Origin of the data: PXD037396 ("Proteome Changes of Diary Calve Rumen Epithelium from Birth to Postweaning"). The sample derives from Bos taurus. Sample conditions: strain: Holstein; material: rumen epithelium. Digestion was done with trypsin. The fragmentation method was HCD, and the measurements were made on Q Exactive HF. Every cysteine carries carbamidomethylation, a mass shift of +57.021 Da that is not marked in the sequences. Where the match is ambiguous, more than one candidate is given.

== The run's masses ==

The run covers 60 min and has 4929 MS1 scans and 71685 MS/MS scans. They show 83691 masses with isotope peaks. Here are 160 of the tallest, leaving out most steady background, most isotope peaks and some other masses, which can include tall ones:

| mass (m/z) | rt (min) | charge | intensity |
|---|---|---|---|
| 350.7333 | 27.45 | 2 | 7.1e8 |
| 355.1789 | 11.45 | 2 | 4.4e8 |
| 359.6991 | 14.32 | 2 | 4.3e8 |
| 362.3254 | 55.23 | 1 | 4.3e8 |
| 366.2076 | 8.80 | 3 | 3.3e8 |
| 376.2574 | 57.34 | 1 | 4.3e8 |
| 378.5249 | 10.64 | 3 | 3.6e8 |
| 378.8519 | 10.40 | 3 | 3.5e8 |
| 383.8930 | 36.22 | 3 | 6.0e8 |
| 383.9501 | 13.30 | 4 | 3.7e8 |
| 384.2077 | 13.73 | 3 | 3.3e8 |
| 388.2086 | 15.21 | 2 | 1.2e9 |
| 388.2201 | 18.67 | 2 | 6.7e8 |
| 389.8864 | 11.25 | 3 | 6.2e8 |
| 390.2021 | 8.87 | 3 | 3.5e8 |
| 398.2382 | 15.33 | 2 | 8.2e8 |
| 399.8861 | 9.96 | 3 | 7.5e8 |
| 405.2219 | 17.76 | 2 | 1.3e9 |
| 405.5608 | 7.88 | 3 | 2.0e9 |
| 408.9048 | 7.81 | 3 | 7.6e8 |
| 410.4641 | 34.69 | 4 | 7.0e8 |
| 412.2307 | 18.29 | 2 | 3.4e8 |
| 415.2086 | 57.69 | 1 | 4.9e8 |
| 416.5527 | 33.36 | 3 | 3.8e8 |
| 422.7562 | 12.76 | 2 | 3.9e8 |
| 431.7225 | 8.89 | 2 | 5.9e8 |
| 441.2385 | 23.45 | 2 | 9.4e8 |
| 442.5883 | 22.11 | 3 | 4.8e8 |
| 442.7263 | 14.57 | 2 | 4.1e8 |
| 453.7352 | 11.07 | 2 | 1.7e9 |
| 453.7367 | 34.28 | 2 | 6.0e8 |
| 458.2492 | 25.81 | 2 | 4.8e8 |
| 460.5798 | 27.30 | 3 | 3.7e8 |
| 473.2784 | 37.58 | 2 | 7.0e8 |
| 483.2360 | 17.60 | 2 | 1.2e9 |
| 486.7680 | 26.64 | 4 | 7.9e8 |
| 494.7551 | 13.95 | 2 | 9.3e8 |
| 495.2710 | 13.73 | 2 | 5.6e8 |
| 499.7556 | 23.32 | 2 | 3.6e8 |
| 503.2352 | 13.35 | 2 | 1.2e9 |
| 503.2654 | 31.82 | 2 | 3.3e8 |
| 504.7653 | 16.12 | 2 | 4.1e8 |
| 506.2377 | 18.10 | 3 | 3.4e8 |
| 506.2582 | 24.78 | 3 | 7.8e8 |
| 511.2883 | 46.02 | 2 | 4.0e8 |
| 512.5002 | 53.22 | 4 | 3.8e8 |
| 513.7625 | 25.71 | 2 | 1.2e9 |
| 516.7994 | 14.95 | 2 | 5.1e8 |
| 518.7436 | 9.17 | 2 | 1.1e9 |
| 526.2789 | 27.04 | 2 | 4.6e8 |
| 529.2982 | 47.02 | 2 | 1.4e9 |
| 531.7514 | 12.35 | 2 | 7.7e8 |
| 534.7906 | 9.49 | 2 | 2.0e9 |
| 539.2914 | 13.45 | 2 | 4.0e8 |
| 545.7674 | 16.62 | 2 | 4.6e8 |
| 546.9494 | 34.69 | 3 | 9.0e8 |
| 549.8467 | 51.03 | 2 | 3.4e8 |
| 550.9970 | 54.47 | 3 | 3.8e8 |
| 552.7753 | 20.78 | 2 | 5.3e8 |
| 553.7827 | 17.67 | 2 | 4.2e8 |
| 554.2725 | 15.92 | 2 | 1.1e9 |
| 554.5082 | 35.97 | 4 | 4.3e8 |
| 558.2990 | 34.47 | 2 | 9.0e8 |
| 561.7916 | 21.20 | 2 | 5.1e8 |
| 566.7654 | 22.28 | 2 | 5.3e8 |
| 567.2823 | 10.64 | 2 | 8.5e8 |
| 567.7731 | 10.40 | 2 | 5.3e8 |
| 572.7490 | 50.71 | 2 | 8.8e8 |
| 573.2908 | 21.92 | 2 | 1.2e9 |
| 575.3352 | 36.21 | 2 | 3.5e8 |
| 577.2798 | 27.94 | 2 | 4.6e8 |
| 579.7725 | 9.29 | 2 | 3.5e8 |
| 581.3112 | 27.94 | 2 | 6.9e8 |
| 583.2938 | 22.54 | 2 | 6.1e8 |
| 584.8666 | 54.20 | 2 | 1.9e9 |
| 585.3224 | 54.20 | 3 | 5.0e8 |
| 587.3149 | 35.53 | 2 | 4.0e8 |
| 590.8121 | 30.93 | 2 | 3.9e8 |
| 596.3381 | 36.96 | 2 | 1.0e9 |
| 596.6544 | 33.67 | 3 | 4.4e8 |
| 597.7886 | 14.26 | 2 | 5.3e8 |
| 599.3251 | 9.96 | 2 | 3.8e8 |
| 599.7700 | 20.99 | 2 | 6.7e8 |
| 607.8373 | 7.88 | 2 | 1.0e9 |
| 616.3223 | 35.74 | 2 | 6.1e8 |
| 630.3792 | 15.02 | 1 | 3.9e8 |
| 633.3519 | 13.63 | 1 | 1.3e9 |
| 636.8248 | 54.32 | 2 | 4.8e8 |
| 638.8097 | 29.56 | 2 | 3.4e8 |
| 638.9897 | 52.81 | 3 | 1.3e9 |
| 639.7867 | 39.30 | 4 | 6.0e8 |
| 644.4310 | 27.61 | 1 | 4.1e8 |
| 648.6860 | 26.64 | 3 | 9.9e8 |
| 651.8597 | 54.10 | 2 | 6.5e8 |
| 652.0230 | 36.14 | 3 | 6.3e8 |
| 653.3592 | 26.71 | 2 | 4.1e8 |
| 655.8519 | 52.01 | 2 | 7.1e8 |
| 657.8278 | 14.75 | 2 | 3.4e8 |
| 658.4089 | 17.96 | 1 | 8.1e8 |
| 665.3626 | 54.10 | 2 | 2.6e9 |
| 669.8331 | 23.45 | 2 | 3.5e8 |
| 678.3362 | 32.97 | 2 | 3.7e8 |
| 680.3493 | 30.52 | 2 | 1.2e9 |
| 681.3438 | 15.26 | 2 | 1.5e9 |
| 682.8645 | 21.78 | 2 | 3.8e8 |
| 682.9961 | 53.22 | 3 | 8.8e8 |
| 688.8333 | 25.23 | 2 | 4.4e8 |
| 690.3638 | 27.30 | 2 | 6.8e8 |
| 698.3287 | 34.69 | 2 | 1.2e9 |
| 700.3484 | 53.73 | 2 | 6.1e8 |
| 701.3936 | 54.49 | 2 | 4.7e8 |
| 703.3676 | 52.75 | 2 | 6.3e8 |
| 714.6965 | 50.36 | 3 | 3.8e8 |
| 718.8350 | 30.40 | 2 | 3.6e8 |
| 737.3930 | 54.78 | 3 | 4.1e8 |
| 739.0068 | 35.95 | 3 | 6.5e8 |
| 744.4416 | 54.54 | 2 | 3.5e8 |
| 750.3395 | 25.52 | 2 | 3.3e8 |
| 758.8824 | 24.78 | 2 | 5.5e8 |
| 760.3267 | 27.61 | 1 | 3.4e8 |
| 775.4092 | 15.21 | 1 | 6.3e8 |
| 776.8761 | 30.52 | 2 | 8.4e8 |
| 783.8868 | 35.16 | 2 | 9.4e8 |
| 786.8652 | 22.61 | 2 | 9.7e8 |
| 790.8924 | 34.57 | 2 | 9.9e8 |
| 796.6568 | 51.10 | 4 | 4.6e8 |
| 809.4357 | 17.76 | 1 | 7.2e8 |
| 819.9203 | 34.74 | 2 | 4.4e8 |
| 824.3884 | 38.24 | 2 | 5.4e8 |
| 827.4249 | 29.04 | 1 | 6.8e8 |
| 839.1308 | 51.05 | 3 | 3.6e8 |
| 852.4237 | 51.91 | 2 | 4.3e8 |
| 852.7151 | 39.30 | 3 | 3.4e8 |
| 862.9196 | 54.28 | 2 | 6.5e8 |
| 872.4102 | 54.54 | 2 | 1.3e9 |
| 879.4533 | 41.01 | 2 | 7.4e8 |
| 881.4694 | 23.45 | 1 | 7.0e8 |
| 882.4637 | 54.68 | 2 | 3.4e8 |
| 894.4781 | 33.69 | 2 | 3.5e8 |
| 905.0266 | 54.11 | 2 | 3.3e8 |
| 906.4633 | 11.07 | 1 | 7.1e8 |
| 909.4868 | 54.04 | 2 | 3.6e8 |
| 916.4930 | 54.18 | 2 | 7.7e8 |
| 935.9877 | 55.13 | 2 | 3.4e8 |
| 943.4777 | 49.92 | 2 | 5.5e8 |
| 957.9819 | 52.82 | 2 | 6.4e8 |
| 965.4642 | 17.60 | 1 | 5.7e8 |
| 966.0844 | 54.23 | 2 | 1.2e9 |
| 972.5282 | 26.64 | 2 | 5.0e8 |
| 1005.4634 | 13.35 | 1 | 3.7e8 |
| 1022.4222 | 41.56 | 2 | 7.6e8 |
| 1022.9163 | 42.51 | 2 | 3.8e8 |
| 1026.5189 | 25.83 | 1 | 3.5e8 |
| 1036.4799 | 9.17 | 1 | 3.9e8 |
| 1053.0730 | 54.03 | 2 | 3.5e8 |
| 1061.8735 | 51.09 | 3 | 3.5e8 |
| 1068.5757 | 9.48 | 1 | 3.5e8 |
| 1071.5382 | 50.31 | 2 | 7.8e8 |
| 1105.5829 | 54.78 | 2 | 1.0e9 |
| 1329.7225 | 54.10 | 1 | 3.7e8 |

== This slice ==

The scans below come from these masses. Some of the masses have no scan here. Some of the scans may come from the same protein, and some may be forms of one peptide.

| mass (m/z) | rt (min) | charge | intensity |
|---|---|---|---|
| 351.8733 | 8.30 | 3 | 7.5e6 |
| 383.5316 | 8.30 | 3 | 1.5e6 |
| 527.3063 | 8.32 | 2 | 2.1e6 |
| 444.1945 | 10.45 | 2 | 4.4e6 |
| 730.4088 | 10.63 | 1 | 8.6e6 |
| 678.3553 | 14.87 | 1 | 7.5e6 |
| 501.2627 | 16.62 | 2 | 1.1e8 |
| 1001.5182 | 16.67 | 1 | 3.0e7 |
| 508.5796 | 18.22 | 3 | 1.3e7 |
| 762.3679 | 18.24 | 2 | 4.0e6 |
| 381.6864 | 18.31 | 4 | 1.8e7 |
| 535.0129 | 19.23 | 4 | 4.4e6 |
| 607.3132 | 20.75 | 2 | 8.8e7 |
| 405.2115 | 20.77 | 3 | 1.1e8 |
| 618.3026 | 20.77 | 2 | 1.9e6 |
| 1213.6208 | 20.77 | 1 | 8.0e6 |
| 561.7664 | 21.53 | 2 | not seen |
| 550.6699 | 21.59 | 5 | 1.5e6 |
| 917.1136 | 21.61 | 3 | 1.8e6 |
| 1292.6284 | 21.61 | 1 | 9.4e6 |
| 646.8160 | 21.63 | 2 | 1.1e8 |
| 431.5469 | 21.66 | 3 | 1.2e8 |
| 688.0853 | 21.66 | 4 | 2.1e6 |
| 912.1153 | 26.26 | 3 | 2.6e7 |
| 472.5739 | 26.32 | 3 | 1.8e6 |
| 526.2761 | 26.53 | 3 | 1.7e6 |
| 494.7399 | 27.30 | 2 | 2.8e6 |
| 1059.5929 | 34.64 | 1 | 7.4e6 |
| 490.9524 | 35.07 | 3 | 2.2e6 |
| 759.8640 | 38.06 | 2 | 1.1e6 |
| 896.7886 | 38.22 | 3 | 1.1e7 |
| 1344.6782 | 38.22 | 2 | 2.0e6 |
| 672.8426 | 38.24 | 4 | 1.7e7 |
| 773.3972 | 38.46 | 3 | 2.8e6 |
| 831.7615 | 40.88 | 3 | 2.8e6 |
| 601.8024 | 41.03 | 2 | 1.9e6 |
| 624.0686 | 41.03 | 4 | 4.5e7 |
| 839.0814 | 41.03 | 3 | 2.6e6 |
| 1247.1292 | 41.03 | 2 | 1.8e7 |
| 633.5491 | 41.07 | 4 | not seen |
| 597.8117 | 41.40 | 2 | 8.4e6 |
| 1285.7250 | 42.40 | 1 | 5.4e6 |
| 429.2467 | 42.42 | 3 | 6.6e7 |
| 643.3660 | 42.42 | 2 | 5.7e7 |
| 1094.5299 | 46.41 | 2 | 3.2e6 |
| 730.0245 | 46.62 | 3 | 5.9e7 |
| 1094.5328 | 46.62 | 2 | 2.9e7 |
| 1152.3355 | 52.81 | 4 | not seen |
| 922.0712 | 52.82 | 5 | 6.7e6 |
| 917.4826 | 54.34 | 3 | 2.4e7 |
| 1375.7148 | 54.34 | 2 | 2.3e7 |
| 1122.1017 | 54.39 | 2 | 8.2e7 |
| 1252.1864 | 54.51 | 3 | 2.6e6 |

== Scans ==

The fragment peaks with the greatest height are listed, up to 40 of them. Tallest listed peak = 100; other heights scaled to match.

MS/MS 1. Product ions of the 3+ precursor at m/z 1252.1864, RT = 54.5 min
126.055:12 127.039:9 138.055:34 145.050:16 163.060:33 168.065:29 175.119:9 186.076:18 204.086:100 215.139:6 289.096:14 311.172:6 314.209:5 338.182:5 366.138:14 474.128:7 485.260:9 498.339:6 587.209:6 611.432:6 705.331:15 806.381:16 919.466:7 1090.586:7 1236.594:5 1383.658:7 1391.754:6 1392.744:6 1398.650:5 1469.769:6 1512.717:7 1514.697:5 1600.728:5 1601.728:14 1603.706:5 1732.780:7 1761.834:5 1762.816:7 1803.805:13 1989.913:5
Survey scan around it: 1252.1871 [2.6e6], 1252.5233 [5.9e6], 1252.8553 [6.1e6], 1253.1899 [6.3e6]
Marked peaks: none
Sequence: unassigned

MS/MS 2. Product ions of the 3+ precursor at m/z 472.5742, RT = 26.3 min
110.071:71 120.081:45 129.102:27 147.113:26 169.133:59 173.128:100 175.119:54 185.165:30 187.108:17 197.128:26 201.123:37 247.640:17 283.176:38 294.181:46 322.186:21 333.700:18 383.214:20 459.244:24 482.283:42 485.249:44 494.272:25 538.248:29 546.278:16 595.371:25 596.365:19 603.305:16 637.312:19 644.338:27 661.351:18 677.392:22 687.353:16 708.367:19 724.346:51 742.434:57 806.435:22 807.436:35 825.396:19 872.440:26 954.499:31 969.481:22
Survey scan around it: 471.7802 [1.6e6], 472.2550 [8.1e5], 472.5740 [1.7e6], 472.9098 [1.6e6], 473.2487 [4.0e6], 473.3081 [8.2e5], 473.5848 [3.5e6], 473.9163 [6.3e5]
Marked peaks: 110.071 [H immonium], 169.133 [a2+], 175.119 [y1+], 120.081 [F immonium], 485.249 [y8++], 197.128 [b2+], 872.440 [y7+], 459.244 [y3+], 969.481 [y8+], 322.186 [y2+], 687.353 [y5+]
Sequence: PVYSPGQEVHFR
Probability: 99%
Other contenders: none found

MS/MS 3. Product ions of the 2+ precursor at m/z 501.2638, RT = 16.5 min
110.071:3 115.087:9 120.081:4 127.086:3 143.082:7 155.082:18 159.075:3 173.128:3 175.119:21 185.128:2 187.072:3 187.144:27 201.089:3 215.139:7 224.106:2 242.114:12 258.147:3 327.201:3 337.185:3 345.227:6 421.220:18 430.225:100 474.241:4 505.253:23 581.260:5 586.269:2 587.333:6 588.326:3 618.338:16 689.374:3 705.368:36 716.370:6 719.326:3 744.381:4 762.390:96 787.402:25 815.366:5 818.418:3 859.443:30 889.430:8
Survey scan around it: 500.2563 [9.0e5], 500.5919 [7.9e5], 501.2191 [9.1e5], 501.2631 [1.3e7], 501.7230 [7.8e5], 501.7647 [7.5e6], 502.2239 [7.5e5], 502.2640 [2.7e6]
Marked peaks: 430.225 [y8++], 762.390 [y7+], 705.368 [y6+], 859.443 [y8+], 505.253 [y4+], 175.119 [y1+], 155.082 [int PG], 421.220 [y8-H2O++], 618.338 [y5+], 242.114 [int PGS], 115.087 [a2+], 143.082 [b2+], 345.227 [y3+], 744.381 [y7-H2O+], 127.086 [int PG-CO], 586.269 [int PGSLCA]
Sequence: AAPGSLCAVR
Probability: 99%
Other contenders: none found

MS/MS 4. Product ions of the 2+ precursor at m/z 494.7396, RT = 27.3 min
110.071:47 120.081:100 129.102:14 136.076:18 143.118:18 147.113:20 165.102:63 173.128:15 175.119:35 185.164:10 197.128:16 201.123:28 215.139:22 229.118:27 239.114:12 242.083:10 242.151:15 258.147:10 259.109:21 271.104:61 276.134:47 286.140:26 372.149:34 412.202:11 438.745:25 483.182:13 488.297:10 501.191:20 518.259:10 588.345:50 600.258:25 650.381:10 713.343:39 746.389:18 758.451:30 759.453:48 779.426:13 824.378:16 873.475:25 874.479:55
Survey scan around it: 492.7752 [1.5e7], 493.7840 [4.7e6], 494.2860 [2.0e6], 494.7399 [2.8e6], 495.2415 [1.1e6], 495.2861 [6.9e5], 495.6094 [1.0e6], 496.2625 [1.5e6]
Marked peaks: 120.081 [F immonium], 271.104 [y2+], 110.071 [H immonium], 276.134 [b2+], 713.343 [y6+], 372.149 [y3+], 201.123 [int VE-CO], 229.118 [int VE], 600.258 [y5+], 259.109 [b2-NH3+], 501.191 [y4+], 824.378 [y7-NH3+], 483.182 [y4-H2O+], 239.114 [int TH], 412.202 [y7-H2O++]
Sequence: FQLVETHD
Probability: 99%
Other contenders: none found

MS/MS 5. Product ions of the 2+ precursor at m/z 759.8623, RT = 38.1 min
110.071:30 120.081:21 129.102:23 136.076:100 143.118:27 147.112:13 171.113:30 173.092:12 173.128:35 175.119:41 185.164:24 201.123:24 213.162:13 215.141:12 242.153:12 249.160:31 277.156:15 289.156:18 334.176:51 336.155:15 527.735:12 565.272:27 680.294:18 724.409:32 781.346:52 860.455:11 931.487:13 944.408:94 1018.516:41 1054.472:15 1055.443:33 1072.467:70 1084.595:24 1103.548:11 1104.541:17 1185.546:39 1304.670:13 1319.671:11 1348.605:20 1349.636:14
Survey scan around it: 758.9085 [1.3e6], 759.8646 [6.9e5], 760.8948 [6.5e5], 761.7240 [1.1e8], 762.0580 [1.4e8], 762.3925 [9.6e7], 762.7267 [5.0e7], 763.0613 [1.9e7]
Marked peaks: 136.076 [Y immonium], 944.408 [y7+], 1072.467 [y8+], 781.346 [y6+], 334.176 [b3+], 175.119 [y1+], 1185.546 [y9+], 1055.443 [y8-NH3+], 249.160 [int YL-CO], 171.113 [b2+], 565.272 [y4+], 143.118 [a2+], 120.081 [F immonium], 1348.605 [y10+], 680.294 [y5+], 277.156 [int YL], 527.735 [y8-H2O++]
Sequence: AVYLQYTDENFR
Probability: 99%
Other contenders: none found

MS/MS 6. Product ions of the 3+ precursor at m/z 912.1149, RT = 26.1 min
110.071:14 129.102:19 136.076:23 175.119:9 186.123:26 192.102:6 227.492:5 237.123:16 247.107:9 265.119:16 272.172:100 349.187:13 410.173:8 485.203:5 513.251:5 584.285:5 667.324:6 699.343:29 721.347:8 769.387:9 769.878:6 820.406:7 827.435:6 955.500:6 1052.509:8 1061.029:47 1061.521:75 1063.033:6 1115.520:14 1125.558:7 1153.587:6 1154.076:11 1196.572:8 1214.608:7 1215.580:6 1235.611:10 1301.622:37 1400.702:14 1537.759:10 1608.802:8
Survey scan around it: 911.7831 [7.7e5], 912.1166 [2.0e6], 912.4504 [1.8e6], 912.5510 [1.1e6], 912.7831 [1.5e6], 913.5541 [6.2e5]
Marked peaks: 1061.029 [y18++], 1301.622 [y10+], 699.343 [y5+], 186.123 [int GK], 136.076 [Y immonium], 265.119 [b2+], 237.123 [a2+], 110.071 [H immonium], 1400.702 [y11+], 1115.520 [y8+], 349.187 [int YGK], 1537.759 [y12+], 769.387 [y12++], 175.119 [y1+], 247.107 [b2-H2O+], 1052.509 [y18-NH3++], 1196.572 [b11+], 1608.802 [y13+], 410.173 [b3-H2O+], 1214.608 [y9+], 1125.558 [b10+], 667.324 [b12++], 827.435 [y6+], 955.500 [y7+], 1153.587 [y20++], 485.203 [b4+], 513.251 [int PMQGV], 584.285 [y4-H2O+]
Sequence: YTYGKPMQGVAHVSVCQKPYTYR as its M+1 isotope
Probability: 99%
Other contenders: none found

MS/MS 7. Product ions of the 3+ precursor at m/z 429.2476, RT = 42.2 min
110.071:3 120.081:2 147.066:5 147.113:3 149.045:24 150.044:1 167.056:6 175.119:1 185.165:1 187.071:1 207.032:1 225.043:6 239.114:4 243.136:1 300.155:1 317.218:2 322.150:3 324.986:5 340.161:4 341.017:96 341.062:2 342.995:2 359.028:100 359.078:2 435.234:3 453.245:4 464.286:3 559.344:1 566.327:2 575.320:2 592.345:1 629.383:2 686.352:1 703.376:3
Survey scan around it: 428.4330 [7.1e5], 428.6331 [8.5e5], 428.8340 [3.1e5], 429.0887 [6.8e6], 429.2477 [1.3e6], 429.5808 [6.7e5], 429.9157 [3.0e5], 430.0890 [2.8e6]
Marked peaks: 453.245 [b4+], 340.161 [b3+], 239.114 [b2+], 435.234 [b4-H2O+], 110.071 [H immonium], 147.113 [y1+], 464.286 [y4+], 703.376 [y6-NH3+], 322.150 [b3-H2O+], 566.327 [b5+], 120.081 [F immonium], 317.218 [y3+], 575.320 [y5-NH3+], 592.345 [y5+]
Sequence: THTLLQQFGLK
Probability: 90%
Other contenders: none found

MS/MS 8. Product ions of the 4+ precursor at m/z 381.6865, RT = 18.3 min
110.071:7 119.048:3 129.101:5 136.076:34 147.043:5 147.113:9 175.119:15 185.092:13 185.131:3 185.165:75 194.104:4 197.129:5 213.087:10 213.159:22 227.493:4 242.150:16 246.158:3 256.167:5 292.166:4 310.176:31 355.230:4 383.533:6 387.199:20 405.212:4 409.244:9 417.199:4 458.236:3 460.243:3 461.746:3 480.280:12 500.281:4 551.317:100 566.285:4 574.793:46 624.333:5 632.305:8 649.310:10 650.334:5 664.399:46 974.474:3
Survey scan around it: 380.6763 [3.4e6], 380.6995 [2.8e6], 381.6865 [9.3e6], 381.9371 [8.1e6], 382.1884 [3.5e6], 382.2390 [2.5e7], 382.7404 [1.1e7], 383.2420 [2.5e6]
Marked peaks: 574.793 [y9++], 136.076 [Y immonium], 387.199 [y3+], 175.119 [y1+], 632.305 [y10++], 110.071 [H immonium], 383.533 [y9+++], 566.285 [y9-NH3++], 194.104 [y3++], 500.281 [y4+], 461.746 [y7++]
Sequence: YPDPEREHLPDR
Probability: 99%
Other contenders: none found

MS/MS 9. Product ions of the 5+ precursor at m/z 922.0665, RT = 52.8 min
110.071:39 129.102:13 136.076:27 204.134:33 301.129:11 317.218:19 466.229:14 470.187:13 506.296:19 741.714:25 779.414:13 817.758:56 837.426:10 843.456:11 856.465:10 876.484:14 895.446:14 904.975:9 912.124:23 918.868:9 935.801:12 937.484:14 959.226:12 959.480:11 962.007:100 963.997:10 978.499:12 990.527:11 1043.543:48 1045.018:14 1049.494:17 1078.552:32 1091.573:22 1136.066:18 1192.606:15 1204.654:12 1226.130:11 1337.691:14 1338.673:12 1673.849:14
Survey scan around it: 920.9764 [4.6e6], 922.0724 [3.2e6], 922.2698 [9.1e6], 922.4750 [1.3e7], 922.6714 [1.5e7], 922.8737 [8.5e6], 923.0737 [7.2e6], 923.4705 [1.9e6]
Marked peaks: 962.007 [b17++], 817.758 [b21+++], 1043.543 [b18++], 110.071 [H immonium], 204.134 [y2+], 1078.552 [y19++], 136.076 [Y immonium], 741.714 [b19+++], 912.124 [b24+++], 1091.573 [y9+], 317.218 [y3+], 1136.066 [y20++], 1192.606 [y21++], 1673.849 [y14+], 895.446 [y23+++], 129.102 [y1-H2O+], 779.414 [b20+++], 470.187 [int PDQE], 935.801 [b25+++], 978.499 [b26+++], 1204.654 [y10+], 1338.673 [b35+++], 1226.130 [b21++], 301.129 [int YH], 843.456 [y7+], 990.527 [y8+], 837.426 [y14++]
Sequence: RLSGILECGRPQEVLVDYHIDPADAKPDQEITFSYYLIGK
Probability: 90%
Other contenders: none found

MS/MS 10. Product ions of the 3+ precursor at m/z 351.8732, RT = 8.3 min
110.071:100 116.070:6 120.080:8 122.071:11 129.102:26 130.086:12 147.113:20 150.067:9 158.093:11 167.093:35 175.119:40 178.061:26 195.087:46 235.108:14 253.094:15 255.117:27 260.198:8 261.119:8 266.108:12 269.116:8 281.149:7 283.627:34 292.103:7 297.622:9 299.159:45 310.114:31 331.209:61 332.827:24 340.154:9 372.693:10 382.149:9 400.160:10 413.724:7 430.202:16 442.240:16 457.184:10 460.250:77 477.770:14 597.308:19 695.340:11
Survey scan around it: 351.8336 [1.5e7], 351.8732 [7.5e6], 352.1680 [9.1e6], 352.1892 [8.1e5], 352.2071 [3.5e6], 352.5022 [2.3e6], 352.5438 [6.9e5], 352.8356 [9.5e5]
Marked peaks: 110.071 [H immonium], 129.102 [y1-H2O+], 147.113 [y1+], 477.770 [y9++], 130.086 [y1-NH3+], 260.198 [y2+], 413.724 [y8++]
Sequence: VKGHDGSLLK
Probability: 90%
Other contenders: none found
Further peaks fit a co-eluting peptide: GHDFHEGVR (3+, m/z 351.83): 175.119 [y1+], 195.087 [b2+], 310.114 [b3+], 331.209 [y3+], 457.184 [b4+], 460.250 [y4+], 597.308 [y5+]

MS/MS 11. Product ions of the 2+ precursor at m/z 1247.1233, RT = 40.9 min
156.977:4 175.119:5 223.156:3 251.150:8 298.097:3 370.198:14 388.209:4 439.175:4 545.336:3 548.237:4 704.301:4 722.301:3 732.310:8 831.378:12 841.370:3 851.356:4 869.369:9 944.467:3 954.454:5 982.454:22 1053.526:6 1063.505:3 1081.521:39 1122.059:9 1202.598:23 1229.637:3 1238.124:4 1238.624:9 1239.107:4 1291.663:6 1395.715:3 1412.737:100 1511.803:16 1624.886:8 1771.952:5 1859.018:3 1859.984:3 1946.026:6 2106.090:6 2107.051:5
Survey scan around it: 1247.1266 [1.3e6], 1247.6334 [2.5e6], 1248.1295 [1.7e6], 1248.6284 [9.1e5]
Marked peaks: 1412.737 [y14+], 1081.521 [b9+], 1202.598 [y12+], 982.454 [b8+], 1511.803 [y15+], 370.198 [b3-H2O+], 1122.059 [y21++], 869.369 [b7+], 1238.624 [prec-NH3++], 1624.886 [y16+], 251.150 [b2+], 1053.526 [y20++], 1291.663 [b11+], 1946.026 [y19+], 175.119 [y1+], 954.454 [a8+], 1771.952 [y17+], 388.209 [b3+], 1238.124 [prec-H2O++], 704.301 [b6-H2O+], 548.237 [b4+], 851.356 [b7-H2O+], 722.301 [b6+], 223.156 [a2+], 1063.505 [b9-H2O+], 298.097 [int HC], 944.467 [y9-NH3+], 841.370 [a7+], 545.336 [y5+], 1395.715 [y14-NH3+]
Sequence: HLHCSSFLVPLPSGGTEEVATVR
Probability: 99%
Other contenders: none found

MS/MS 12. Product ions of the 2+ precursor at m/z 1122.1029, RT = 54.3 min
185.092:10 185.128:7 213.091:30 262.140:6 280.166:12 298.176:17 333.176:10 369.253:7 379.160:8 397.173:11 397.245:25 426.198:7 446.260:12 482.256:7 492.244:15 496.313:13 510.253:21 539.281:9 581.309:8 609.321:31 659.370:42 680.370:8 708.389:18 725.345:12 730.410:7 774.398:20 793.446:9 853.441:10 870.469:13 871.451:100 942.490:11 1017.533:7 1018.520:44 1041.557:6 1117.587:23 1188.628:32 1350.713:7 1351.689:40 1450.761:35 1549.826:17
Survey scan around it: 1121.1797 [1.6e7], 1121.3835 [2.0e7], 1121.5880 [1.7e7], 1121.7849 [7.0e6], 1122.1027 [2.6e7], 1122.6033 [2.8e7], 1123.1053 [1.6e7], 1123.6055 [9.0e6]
Marked peaks: 871.451 [y9+], 1018.520 [y10+], 659.370 [y7+], 1351.689 [y13+], 1450.761 [y14+], 1188.628 [y12+], 609.321 [int PDPSLV], 397.245 [int PSLV], 1117.587 [y11+], 510.253 [int PDPSL], 774.398 [y8+], 1549.826 [y15+], 298.176 [int PSL], 496.313 [int PSLVV], 280.166 [int PSL-H2O], 446.260 [y4+], 397.173 [int PDPS], 333.176 [y3+], 853.441 [y9-H2O+], 185.092 [int PS], 793.446 [b8+], 539.281 [int PN[Deamidated]GGVI], 185.128 [b2+], 426.198 [int PN[Deamidated]GGV], 262.140 [y2+]
Sequence: LAPDPSLVVYAVFPN[Deamidated]GGVIADK
Probability: 99%
Other contenders: none found

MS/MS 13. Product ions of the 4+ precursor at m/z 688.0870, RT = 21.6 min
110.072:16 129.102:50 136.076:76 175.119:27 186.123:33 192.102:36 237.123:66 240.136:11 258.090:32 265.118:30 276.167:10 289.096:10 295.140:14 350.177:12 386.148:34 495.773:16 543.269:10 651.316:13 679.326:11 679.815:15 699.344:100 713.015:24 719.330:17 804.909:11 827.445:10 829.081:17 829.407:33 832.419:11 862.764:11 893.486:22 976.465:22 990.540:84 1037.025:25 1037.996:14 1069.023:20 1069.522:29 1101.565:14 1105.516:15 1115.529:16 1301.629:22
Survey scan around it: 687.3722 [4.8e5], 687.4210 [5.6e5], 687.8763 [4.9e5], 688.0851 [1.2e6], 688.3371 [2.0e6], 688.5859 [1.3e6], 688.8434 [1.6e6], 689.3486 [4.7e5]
Marked peaks: 699.344 [y5+], 136.076 [Y immonium], 237.123 [a2+], 186.123 [int GK], 265.118 [b2+], 1069.522 [y18++ M+1], 175.119 [y1+], 1037.025 [y18-CH4SO++], 713.015 [y18+++], 1301.629 [y10+], 1069.023 [y18++], 829.081 [y21+++], 1115.529 [y8+], 110.072 [H immonium], 651.316 [y10++], 350.177 [y5++], 804.909 [y13++], 862.764 [y22+++], 827.445 [y6+], 289.096 [int CQ]
Sequence: YTYGKPM[Oxidation]QGVAHVSVCQKPYTYR
Probability: 90%
Other contenders: none found

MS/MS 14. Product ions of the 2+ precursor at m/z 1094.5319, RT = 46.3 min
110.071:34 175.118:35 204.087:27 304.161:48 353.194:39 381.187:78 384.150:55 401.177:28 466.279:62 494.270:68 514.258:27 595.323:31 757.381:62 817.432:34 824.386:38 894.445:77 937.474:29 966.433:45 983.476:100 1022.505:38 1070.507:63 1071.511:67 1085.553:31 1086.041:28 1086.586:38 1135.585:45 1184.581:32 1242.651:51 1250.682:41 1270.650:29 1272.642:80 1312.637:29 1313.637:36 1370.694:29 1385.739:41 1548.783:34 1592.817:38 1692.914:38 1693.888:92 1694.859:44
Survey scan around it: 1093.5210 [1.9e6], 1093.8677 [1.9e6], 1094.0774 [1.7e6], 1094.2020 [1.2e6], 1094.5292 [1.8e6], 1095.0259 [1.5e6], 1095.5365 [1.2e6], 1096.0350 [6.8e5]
Marked peaks: 1272.642 [y10+], 894.445 [y7+], 1135.585 [y9+], 1385.739 [y11+], 1022.505 [y8+], 175.118 [y1+], 1548.783 [y12+], 110.071 [H immonium]
Sequence: YYQNAYLHLQPFYNPTR
Probability: 90%
Other contenders: none found

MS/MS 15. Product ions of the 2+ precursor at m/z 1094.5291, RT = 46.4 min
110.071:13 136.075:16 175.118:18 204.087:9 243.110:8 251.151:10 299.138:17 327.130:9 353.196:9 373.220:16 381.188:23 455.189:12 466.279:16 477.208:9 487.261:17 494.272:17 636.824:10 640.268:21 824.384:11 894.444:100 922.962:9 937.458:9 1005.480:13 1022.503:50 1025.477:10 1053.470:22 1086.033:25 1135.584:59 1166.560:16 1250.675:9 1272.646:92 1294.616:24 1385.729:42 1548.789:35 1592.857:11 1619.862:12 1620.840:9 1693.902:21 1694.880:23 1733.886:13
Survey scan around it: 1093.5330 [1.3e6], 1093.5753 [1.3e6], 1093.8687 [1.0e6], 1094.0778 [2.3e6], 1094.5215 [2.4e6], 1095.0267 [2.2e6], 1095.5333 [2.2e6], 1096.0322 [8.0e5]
The same precursor as scan 14 and at about the same time. The peaks in common include that scan's y1+, y7+, y8+, y9+, y10+, y11+ and y12+.
Marked peaks: 894.444 [y7+], 1272.646 [y10+], 1135.584 [y9+], 1022.503 [y8+], 1385.729 [y11+], 1548.789 [y12+], 1294.616 [b10+], 1053.470 [b8+], 640.268 [b5+], 175.118 [y1+], 487.261 [y4+], 299.138 [a2+], 136.075 [Y immonium], 373.220 [y3+], 1166.560 [b9+], 110.071 [H immonium], 1005.480 [y8-NH3+], 455.189 [b3+], 1025.477 [a8+], 251.151 [int LH], 636.824 [y10++], 477.208 [int YQNA], 922.962 [y15-NH3++], 327.130 [b2+], 243.110 [int QN]
Sequence: YYQNAYLHLQPFYNPTR
Probability: 99%
Other contenders: none found

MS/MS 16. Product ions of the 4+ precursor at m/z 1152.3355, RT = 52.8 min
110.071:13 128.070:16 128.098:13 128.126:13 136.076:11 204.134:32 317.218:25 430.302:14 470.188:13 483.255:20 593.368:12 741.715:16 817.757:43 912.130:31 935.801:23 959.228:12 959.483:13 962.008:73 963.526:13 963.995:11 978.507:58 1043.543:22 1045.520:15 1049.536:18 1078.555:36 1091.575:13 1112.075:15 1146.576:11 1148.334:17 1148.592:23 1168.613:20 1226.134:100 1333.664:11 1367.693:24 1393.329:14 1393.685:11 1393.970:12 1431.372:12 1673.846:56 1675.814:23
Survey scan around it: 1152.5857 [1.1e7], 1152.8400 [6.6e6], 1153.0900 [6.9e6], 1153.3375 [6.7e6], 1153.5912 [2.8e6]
Same neutral mass as scan 9, at another charge and at about the same time. Shared peaks include scan 9's b24+++, b25+++, b26+++, y2+, y3+, y9+, y14+ and y19++.
Marked peaks: 1226.134 [b21++], 962.008 [b17++], 978.507 [b26+++], 1673.846 [y14+], 817.757 [b21+++], 1078.555 [y19++], 204.134 [y2+], 912.130 [b24+++], 317.218 [y3+], 1367.693 [b24++], 1675.814 [y29-NH3++], 935.801 [b25+++], 1043.543 [b18++], 1168.613 [b20++], 483.255 [int PADAK], 741.715 [b19+++], 1112.075 [b19++], 430.302 [y4+], 110.071 [H immonium], 470.188 [int PDQE], 1091.575 [y9+], 593.368 [y5+], 1333.664 [y23-H2O++], 136.076 [Y immonium]
Sequence: RLSGILECGRPQEVLVDYHIDPADAKPDQEITFSYYLIGK
Probability: 90%
Other contenders: none found

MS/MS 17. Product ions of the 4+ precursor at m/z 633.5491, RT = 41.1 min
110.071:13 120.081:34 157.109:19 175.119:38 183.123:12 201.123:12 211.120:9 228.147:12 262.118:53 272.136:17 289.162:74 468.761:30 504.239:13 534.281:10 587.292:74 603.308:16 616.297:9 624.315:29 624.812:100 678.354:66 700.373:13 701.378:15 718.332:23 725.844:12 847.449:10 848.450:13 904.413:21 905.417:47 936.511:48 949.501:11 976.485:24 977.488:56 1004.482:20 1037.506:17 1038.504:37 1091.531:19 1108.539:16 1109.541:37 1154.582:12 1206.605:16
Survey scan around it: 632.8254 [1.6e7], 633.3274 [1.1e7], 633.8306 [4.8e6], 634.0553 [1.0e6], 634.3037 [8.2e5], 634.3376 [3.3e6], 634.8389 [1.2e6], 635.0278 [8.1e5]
Marked peaks: none
Sequence: no peptide assigned

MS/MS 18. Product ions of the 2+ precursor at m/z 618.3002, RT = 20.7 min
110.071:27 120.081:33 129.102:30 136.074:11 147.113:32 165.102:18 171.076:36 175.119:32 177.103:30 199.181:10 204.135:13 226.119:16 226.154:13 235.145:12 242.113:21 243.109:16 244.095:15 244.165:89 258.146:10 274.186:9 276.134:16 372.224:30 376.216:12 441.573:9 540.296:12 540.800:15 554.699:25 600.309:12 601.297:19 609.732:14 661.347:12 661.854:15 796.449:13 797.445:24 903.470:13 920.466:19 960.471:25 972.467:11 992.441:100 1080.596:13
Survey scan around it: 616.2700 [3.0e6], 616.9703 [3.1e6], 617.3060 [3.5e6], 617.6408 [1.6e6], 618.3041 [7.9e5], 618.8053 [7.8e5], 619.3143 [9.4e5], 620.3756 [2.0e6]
Marked peaks: none
Sequence: no confident match

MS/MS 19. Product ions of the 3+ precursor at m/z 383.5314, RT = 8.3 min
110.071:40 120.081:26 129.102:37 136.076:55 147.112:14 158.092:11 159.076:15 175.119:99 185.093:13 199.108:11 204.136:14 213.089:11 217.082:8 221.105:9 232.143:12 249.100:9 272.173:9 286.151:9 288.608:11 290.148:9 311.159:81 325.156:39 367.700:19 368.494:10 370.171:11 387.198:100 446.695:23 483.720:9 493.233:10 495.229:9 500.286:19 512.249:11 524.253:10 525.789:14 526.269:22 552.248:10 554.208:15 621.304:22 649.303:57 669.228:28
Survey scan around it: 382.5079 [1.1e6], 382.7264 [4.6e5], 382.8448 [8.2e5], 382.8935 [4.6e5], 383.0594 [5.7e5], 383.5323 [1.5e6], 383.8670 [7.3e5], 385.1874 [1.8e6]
Against scan 8, the neutral mass is about 375.14 Da lighter. The peaks in common include that scan's y1+, y3+ and y4+.
Marked peaks: 387.198 [y3+], 175.119 [y1+], 649.303 [b5+], 110.071 [H immonium], 325.156 [b5++], 526.269 [y8++], 500.286 [y4+], 185.093 [int PD-CO], 158.092 [y1-NH3+], 512.249 [b4+], 370.171 [y3-NH3+], 199.108 [a2+], 213.089 [int PD], 286.151 [int ER], 495.229 [b4-NH3+], 290.148 [y2+]
Sequence: PEREHLPDR
Probability: 99%
Other contenders: none found

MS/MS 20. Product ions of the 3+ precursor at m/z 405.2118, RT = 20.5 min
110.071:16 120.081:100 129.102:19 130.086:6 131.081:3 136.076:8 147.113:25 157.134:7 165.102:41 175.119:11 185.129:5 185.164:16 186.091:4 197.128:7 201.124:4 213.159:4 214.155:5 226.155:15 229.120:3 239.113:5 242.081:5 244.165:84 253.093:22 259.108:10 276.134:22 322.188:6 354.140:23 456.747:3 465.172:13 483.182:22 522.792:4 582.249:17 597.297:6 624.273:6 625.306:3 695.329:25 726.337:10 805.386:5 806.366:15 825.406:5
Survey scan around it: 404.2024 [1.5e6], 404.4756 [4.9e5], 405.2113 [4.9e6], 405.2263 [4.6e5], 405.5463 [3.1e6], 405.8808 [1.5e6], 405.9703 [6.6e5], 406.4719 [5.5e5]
Against scan 4, this peptide measures about 225.15 Da heavier. Recurring here: that scan's b2+. Shifted by that mass: that scan's y3+ to 597.297 (y5+ here), y4+ to 726.337 (y6+ here), y5+ to 825.406 (y7+ here).
Marked peaks: 120.081 [F immonium], 244.165 [y2+], 147.113 [y1+], 354.140 [int THD], 276.134 [b2+], 253.093 [int HD], 483.182 [int ETHD], 129.102 [y1-H2O+], 110.071 [H immonium], 185.164 [int LV-CO], 226.155 [y2-H2O+], 726.337 [y6+], 259.108 [b2-NH3+], 130.086 [y1-NH3+], 597.297 [y5+], 825.406 [y7+], 239.113 [int TH], 213.159 [int LV]
Sequence: FQLVETHDPK
Probability: 99%
Other contenders: none found

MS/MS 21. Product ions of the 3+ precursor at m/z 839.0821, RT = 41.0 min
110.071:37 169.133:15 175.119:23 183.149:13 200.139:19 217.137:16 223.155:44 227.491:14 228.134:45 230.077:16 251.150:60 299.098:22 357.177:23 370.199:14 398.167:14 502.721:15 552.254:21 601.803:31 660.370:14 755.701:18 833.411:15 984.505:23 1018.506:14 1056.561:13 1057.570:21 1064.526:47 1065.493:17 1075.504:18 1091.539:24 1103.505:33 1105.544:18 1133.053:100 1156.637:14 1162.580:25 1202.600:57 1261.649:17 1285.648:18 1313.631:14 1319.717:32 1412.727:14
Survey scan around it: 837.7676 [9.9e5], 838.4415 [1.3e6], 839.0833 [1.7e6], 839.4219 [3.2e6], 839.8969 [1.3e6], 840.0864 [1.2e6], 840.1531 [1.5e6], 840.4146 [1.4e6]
Marked peaks: none
Sequence: not identified

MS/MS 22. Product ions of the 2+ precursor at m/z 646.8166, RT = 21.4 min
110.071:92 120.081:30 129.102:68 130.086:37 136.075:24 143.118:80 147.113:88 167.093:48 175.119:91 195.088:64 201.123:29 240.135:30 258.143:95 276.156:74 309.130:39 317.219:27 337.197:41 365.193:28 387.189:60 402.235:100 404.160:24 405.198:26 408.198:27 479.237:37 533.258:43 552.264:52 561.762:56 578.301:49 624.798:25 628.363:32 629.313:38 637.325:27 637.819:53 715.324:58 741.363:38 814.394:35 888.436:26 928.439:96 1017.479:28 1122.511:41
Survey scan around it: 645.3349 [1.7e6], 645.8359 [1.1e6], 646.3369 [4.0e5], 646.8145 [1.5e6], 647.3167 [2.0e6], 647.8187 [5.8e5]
Marked peaks: 928.439 [y7+], 258.143 [y2-H2O+], 110.071 [H immonium], 147.113 [y1+], 143.118 [a2+], 276.156 [y2+], 129.102 [y1-H2O+], 195.088 [int GH], 387.189 [y3-H2O+], 715.324 [y5+], 561.762 [y9++], 637.819 [prec-H2O++], 552.264 [y4+], 578.301 [b6+], 167.093 [int GH-CO], 533.258 [y8++], 337.197 [a4+], 1122.511 [y9+], 309.130 [int GHN], 741.363 [b7+], 130.086 [y1-NH3+], 479.237 [b5+], 814.394 [y6+], 120.081 [F immonium], 365.193 [b4+], 1017.479 [b9+], 408.198 [int GHNV], 405.198 [y3+], 888.436 [b8+], 136.075 [Y immonium]
Sequence: GIGHNVYFEEK
Probability: 99%
Other contenders: none found

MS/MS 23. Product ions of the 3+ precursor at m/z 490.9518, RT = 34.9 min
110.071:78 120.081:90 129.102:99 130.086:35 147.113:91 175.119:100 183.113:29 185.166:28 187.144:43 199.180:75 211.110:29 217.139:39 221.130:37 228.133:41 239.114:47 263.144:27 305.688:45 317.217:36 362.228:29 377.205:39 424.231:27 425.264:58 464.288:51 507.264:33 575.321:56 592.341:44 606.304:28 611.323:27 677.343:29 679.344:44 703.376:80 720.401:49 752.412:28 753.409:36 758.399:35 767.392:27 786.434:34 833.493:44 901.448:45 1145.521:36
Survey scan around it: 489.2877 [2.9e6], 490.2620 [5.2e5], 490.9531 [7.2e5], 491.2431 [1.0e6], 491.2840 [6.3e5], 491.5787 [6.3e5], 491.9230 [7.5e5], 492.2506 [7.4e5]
Against scan 7, the neutral mass is about 185.11 Da heavier. Shared peaks include that scan's y1+, y3+, y4+ and y5+. Moved by the same mass: scan 7's b2+ to 424.231 (b4+ here).
Marked peaks: 129.102 [y1-H2O+], 147.113 [y1+], 120.081 [F immonium], 703.376 [y6-NH3+], 110.071 [H immonium], 575.321 [y5-NH3+], 464.288 [y4+], 720.401 [y6+], 239.114 [int TH], 592.341 [y5+], 833.493 [y7+], 317.217 [y3+], 130.086 [y1-NH3+], 507.264 [b5-H2O+], 424.231 [b4+], 263.144 [b5++]
Sequence: GKTHTLLQQFGLK
Probability: 99%
Other contenders: none found

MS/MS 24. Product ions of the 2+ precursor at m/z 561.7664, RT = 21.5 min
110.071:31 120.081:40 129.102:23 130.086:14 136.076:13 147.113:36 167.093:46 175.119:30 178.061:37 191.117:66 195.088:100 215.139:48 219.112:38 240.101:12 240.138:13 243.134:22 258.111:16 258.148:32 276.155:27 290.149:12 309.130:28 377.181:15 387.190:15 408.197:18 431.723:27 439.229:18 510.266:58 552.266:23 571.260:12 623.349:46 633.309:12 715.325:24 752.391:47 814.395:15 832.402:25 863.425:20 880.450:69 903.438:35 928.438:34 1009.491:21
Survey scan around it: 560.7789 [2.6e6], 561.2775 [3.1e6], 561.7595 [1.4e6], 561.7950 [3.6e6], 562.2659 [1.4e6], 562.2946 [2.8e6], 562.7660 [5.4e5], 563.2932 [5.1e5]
Compared with scan 22, this peptide measures about 170.10 Da lighter. The peaks in common include that scan's y1+, y2+, y4+, y5+, y6+ and y7+. Moved by the same mass: that scan's b4+ to 195.088 (b2+ here), b5+ to 309.130 (b3+ here), b6+ to 408.197 (b4+ here), b7+ to 571.260 (b5+ here).
Marked peaks: 195.088 [b2+], 167.093 [a2+], 120.081 [F immonium], 147.113 [y1+], 928.438 [y7+], 258.148 [y2-H2O+], 110.071 [H immonium], 309.130 [b3+], 276.155 [y2+], 715.325 [y5+], 129.102 [y1-H2O+], 552.266 [y4+], 408.197 [b4+], 814.395 [y6+], 387.190 [y3-H2O+], 377.181 [int NVY], 130.086 [y1-NH3+], 136.076 [Y immonium], 571.260 [b5+]
Sequence: GHNVYFEEK
Probability: 99%
Other contenders: none found

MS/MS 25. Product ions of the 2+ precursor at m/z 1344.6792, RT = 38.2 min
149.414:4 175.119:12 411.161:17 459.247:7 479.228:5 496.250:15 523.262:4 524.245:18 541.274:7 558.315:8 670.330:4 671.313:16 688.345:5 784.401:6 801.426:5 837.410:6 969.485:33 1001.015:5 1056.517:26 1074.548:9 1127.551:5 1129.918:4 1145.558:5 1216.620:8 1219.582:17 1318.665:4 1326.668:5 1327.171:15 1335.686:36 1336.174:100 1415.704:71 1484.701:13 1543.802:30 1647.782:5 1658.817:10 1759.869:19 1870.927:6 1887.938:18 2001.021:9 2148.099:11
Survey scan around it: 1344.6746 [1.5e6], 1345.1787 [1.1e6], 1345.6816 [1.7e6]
Compared with scan 2, this peptide measures about 1272.64 Da heavier. Shared peaks include scan 2's y1+, y3+ and y8+.
Marked peaks: 1336.174 [prec-NH3++], 1415.704 [y12+], 1335.686 [prec-H2O++], 969.485 [y8+], 1543.802 [y13+], 1056.517 [y9+], 1759.869 [y15+], 524.245 [b5-NH3+], 1887.938 [y16+], 411.161 [b4-NH3+], 1219.582 [y10+], 671.313 [b6-NH3+], 175.119 [y1+], 2148.099 [y18+], 1658.817 [y14+], 1074.548 [y18++], 2001.021 [y17+], 558.315 [y4+], 1216.620 [y21++], 459.247 [y3+], 541.274 [b5+], 784.401 [b7-NH3+], 1870.927 [y16-NH3+], 688.345 [b6+], 1145.558 [b10+], 1127.551 [b10-H2O+], 801.426 [b7+], 1001.015 [y17++], 523.262 [b5-H2O+], 670.330 [b6-H2O+], 1318.665 [y11+]
Sequence: QQNGIFIQTDKPVYSPGQEVHFR
Probability: 99%
Other contenders: none found

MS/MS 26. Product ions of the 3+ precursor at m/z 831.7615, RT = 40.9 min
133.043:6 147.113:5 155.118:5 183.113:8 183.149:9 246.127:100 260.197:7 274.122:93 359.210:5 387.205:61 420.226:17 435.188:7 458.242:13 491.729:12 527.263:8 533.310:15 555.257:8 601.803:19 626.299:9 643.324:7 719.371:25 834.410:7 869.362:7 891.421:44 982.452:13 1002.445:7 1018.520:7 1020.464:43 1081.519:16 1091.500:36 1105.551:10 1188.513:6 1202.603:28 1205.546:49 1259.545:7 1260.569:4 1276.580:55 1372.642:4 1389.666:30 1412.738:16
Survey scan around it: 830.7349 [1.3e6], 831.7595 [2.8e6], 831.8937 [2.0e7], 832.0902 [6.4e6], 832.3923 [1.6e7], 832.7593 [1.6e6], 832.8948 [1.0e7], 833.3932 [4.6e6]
The same neutral mass as scan 11, in a different charge state and at about the same time. Shared peaks include that scan's b7+, b8+, b9+, y12+ and y14+.
Marked peaks: 1202.603 [y12+], 601.803 [y12++], 1081.519 [b9+], 1412.738 [y14+], 982.452 [b8+], 491.729 [b8++], 1105.551 [y11+], 435.188 [b7++], 869.362 [b7+], 1018.520 [y10+], 133.043 [C(cam) immonium]
Sequence: HLHCSSFLVPLPSGGTEEVATVR
Probability: 90%
Other contenders: none found
Further peaks fit a co-eluting peptide: CLLANAEGDGELCIK (2+, m/z 831.89): 147.113 [y1+], 260.197 [y2+], 274.122 [b2+], 387.205 [b3+], 420.226 [y3+], 458.242 [b4+], 533.310 [y4+], 643.324 [b6+], 719.371 [y6+], 891.421 [y8+], 1020.464 [y9+], 1091.500 [y10+], 1205.546 [y11+], 1276.580 [y12+], 1389.666 [y13+]

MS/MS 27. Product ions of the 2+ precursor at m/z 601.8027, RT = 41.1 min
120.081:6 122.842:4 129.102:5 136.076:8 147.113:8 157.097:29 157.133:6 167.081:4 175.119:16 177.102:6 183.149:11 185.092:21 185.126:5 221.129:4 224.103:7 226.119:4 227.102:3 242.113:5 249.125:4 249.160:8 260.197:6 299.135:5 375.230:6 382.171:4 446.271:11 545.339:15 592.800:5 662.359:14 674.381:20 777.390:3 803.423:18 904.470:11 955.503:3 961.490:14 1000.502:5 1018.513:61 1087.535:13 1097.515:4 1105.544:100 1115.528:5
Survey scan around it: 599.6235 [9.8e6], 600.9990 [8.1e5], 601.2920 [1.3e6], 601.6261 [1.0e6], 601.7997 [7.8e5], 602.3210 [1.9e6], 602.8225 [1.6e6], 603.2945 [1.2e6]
Marked peaks: 1105.544 [y11+], 1018.513 [y10+], 157.097 [a2+], 185.092 [b2+], 674.381 [y6+], 803.423 [y7+], 175.119 [y1+], 545.339 [y5+], 961.490 [y9+], 1087.535 [y11-H2O+], 446.271 [y4+], 904.470 [y8+], 224.103 [b3-H2O+], 375.230 [y3+], 299.135 [b4+], 592.800 [prec-H2O++], 1000.502 [y10-H2O+], 242.113 [b3+], 382.171 [b5-H2O+], 167.081 [b2-H2O+]
Sequence: PSGGTEEVATVR
Probability: 99%
Other contenders: none found

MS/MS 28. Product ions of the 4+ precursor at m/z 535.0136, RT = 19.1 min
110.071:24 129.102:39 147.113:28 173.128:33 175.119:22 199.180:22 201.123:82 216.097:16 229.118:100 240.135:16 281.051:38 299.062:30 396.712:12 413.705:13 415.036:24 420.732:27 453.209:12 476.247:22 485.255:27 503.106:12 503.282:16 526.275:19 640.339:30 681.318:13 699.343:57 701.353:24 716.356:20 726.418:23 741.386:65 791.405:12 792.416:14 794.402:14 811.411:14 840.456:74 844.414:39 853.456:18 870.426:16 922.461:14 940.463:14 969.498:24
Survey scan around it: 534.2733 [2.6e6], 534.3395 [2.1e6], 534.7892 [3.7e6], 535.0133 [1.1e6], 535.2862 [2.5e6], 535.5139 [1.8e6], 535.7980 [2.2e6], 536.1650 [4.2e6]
Marked peaks: none
Sequence: no reliable match

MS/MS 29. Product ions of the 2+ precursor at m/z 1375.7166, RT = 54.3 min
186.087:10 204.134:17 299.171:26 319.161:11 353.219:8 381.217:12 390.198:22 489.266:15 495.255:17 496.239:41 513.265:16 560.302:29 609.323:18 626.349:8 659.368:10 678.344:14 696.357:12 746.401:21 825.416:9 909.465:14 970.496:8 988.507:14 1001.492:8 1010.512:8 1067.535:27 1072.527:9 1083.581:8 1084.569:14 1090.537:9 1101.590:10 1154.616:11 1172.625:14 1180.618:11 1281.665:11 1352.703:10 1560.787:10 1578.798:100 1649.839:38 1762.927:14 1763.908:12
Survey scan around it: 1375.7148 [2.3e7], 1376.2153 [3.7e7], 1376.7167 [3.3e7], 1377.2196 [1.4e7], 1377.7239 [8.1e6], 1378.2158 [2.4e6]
Marked peaks: 1578.798 [y16+], 496.239 [b5-NH3+], 1649.839 [y17+], 560.302 [y6+], 1067.535 [y11+], 299.171 [b3+], 390.198 [y4+], 746.401 [y8+], 609.323 [b6-NH3+], 204.134 [y2+], 495.255 [b5-H2O+], 513.265 [b5+], 489.266 [y5+], 1762.927 [y18+], 1084.569 [b10-NH3+], 1172.625 [b11+], 909.465 [y9+], 988.507 [b9+], 696.357 [b7-NH3+], 381.217 [b4-NH3+], 1281.665 [y13+], 1180.618 [y12+], 319.161 [y3+], 1154.616 [b11-H2O+], 1101.590 [b10+], 1352.703 [y14+], 1560.787 [y16-H2O+], 186.087 [b2+], 659.368 [y7+], 825.416 [y17++], 626.349 [b6+], 970.496 [b9-H2O+], 1083.581 [b10-H2O+], 1010.512 [y10+]
Sequence: QGIVDLSFQLAPEATLGTYSVAVADGK
Probability: 99%
Other contenders: none found

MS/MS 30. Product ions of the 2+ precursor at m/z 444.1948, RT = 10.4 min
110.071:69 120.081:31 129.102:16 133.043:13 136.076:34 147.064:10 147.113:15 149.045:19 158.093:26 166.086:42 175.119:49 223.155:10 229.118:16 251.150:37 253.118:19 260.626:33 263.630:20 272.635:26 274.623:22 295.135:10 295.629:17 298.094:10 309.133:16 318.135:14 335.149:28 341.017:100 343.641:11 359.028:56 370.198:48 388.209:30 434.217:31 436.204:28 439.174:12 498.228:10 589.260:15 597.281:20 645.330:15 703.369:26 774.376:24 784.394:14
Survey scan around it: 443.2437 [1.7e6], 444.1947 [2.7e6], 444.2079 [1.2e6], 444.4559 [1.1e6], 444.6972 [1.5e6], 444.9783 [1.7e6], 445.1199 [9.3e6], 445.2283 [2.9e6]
Marked peaks: 110.071 [H immonium], 370.198 [b3-H2O+], 166.086 [y1+], 251.150 [b2+], 120.081 [F immonium], 388.209 [b3+], 274.623 [b4++], 253.118 [y2+], 309.133 [b5-H2O++], 133.043 [C(cam) immonium], 223.155 [a2+]
Sequence: HLHCSSF
Probability: 95%
Other contenders: none found

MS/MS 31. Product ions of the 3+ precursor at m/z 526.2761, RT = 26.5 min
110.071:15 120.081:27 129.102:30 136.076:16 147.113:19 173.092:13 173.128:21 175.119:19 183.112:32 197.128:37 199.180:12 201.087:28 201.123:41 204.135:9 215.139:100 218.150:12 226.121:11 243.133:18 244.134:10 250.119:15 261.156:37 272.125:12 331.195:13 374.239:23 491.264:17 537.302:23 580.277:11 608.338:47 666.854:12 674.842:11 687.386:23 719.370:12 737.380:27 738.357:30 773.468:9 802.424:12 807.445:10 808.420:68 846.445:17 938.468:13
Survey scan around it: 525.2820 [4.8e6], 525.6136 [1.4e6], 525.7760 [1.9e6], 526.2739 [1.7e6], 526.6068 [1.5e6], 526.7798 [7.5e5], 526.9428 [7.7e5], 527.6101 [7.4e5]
Marked peaks: 201.123 [a2+], 129.102 [y1-H2O+], 687.386 [y6+], 147.113 [y1+], 491.264 [y4+], 136.076 [Y immonium], 218.150 [y2+]
Sequence: EVGPTYKDPVCLAK
Probability: 90%
Other contenders: none found
Further peaks fit a co-eluting peptide: EIAEAYLGGK (2+, m/z 525.78): 204.135 [y2+], 243.133 [b2+], 261.156 [y3+], 374.239 [y4+], 537.302 [y5+], 608.338 [y6+], 737.380 [y7+], 808.420 [y8+]

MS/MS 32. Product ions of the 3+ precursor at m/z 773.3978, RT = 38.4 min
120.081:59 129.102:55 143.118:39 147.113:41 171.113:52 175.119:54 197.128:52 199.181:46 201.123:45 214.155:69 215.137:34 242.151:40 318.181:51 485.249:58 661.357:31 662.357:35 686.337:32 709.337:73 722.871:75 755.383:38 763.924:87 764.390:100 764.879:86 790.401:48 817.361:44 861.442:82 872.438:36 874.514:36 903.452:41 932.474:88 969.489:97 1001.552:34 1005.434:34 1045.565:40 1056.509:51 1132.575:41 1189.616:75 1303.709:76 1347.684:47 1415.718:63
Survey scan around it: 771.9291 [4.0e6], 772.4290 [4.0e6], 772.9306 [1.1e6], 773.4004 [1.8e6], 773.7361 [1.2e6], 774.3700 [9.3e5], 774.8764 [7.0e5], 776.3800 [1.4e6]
Relative to scan 25, this peptide measures about 370.17 Da lighter. Shared peaks include that scan's y1+, y8+ and y12+. Moved by the same mass: that scan's b6+ to 318.181 (b3+ here).
Marked peaks: 969.489 [y8+], 1415.718 [y12+], 120.081 [F immonium], 485.249 [y8++], 175.119 [y1+], 171.113 [b2+], 318.181 [b3+], 143.118 [a2+], 872.438 [y7+]
Sequence: GIFIQTDKPVYSPGQEVHFR
Probability: 90%
Other contenders: none found

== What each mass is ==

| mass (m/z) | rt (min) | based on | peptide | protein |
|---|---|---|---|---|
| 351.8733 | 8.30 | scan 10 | VKGHDGSLLK | A2ML1 |
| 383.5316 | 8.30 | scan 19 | PEREHLPDR | A2ML1 |
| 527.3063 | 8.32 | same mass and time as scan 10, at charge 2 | VKGHDGSLLK | A2ML1 |
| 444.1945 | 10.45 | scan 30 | HLHCSSF | A2ML1 |
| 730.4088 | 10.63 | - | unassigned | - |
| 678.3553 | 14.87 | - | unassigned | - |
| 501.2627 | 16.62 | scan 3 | AAPGSLCAVR | A2ML1 |
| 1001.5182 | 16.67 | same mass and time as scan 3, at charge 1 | AAPGSLCAVR | A2ML1 |
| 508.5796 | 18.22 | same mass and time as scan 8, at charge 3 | YPDPEREHLPDR | A2ML1 |
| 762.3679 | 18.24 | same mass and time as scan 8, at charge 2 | YPDPEREHLPDR | A2ML1 |
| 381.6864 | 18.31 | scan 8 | YPDPEREHLPDR | A2ML1 |
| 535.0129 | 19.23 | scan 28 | unassigned | - |
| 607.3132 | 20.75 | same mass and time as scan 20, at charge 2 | FQLVETHDPK | A2ML1 |
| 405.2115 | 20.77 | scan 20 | FQLVETHDPK | A2ML1 |
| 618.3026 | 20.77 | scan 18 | unassigned | - |
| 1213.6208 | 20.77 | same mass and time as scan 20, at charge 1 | FQLVETHDPK | A2ML1 |
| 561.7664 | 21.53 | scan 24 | GHNVYFEEK | A2ML1 |
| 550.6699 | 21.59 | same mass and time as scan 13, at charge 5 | YTYGKPM[Oxidation]QGVAHVSVCQKPYTYR | A2ML1 |
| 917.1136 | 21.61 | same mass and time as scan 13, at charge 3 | YTYGKPM[Oxidation]QGVAHVSVCQKPYTYR | A2ML1 |
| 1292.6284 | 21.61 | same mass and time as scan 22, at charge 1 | GIGHNVYFEEK | A2ML1 |
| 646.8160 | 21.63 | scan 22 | GIGHNVYFEEK | A2ML1 |
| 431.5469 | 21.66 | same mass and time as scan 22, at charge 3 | GIGHNVYFEEK | A2ML1 |
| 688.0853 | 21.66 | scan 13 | YTYGKPM[Oxidation]QGVAHVSVCQKPYTYR | A2ML1 |
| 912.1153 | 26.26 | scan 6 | YTYGKPMQGVAHVSVCQKPYTYR as its M+1 isotope | A2ML1 |
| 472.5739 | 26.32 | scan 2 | PVYSPGQEVHFR | A2ML1 |
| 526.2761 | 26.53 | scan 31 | EVGPTYKDPVCLAK | ferroxidase (A0A3Q1NJB1) |
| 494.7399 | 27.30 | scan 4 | FQLVETHD | A2ML1 |
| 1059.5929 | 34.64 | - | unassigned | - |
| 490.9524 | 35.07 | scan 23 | GKTHTLLQQFGLK | A2ML1 |
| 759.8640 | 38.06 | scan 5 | AVYLQYTDENFR | ferroxidase (A0A3Q1NJB1) |
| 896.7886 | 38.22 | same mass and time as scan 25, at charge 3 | QQNGIFIQTDKPVYSPGQEVHFR | A2ML1 |
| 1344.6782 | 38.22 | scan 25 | QQNGIFIQTDKPVYSPGQEVHFR | A2ML1 |
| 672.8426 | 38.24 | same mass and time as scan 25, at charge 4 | QQNGIFIQTDKPVYSPGQEVHFR | A2ML1 |
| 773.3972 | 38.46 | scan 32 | GIFIQTDKPVYSPGQEVHFR | A2ML1 |
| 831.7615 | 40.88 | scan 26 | HLHCSSFLVPLPSGGTEEVATVR | A2ML1 |
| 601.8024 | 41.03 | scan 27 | PSGGTEEVATVR | A2ML1 |
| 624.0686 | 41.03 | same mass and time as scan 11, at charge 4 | HLHCSSFLVPLPSGGTEEVATVR | A2ML1 |
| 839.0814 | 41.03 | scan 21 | unassigned | - |
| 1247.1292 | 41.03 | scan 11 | HLHCSSFLVPLPSGGTEEVATVR | A2ML1 |
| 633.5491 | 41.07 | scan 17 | unassigned | - |
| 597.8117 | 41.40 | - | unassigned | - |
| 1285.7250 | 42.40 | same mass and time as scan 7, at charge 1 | THTLLQQFGLK | A2ML1 |
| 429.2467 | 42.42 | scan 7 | THTLLQQFGLK | A2ML1 |
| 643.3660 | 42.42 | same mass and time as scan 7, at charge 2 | THTLLQQFGLK | A2ML1 |
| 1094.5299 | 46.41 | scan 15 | YYQNAYLHLQPFYNPTR | A2ML1 |
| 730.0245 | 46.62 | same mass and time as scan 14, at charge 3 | YYQNAYLHLQPFYNPTR | A2ML1 |
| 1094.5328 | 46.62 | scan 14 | YYQNAYLHLQPFYNPTR | A2ML1 |
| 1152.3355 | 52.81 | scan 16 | RLSGILECGRPQEVLVDYHIDPADAKPDQEITFSYYLIGK | A2ML1 |
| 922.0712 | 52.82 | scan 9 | RLSGILECGRPQEVLVDYHIDPADAKPDQEITFSYYLIGK | A2ML1 |
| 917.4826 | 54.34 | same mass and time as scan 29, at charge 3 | QGIVDLSFQLAPEATLGTYSVAVADGK | A2ML1 |
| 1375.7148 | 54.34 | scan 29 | QGIVDLSFQLAPEATLGTYSVAVADGK | A2ML1 |
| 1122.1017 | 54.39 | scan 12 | LAPDPSLVVYAVFPN[Deamidated]GGVIADK | A2ML1 |
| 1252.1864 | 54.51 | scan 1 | unassigned | - |

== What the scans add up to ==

- Scans 2, 3, 4, 6, 7, 8, 9, 10, 11, 12, 13, 14, 15, 16, 19, 20, 22, 23, 24, 25, 26, 27, 29, 30 and 32: 21 peptides of Alpha-2-macroglobulin like 1 (A2ML1, F1MB32). These scans cover residues 62-74, 77-99, 102-112, 120-142, 180-206, 246-280, 365-374, 421-430, 435-451, 458-497, 529-550 and 584-593 of its 1458 residues.
- Scans 5 and 31: 2 peptides of ferroxidase (CP, A0A3Q1NJB1). These scans cover residues 70-81 and 519-532 of its 1060 residues.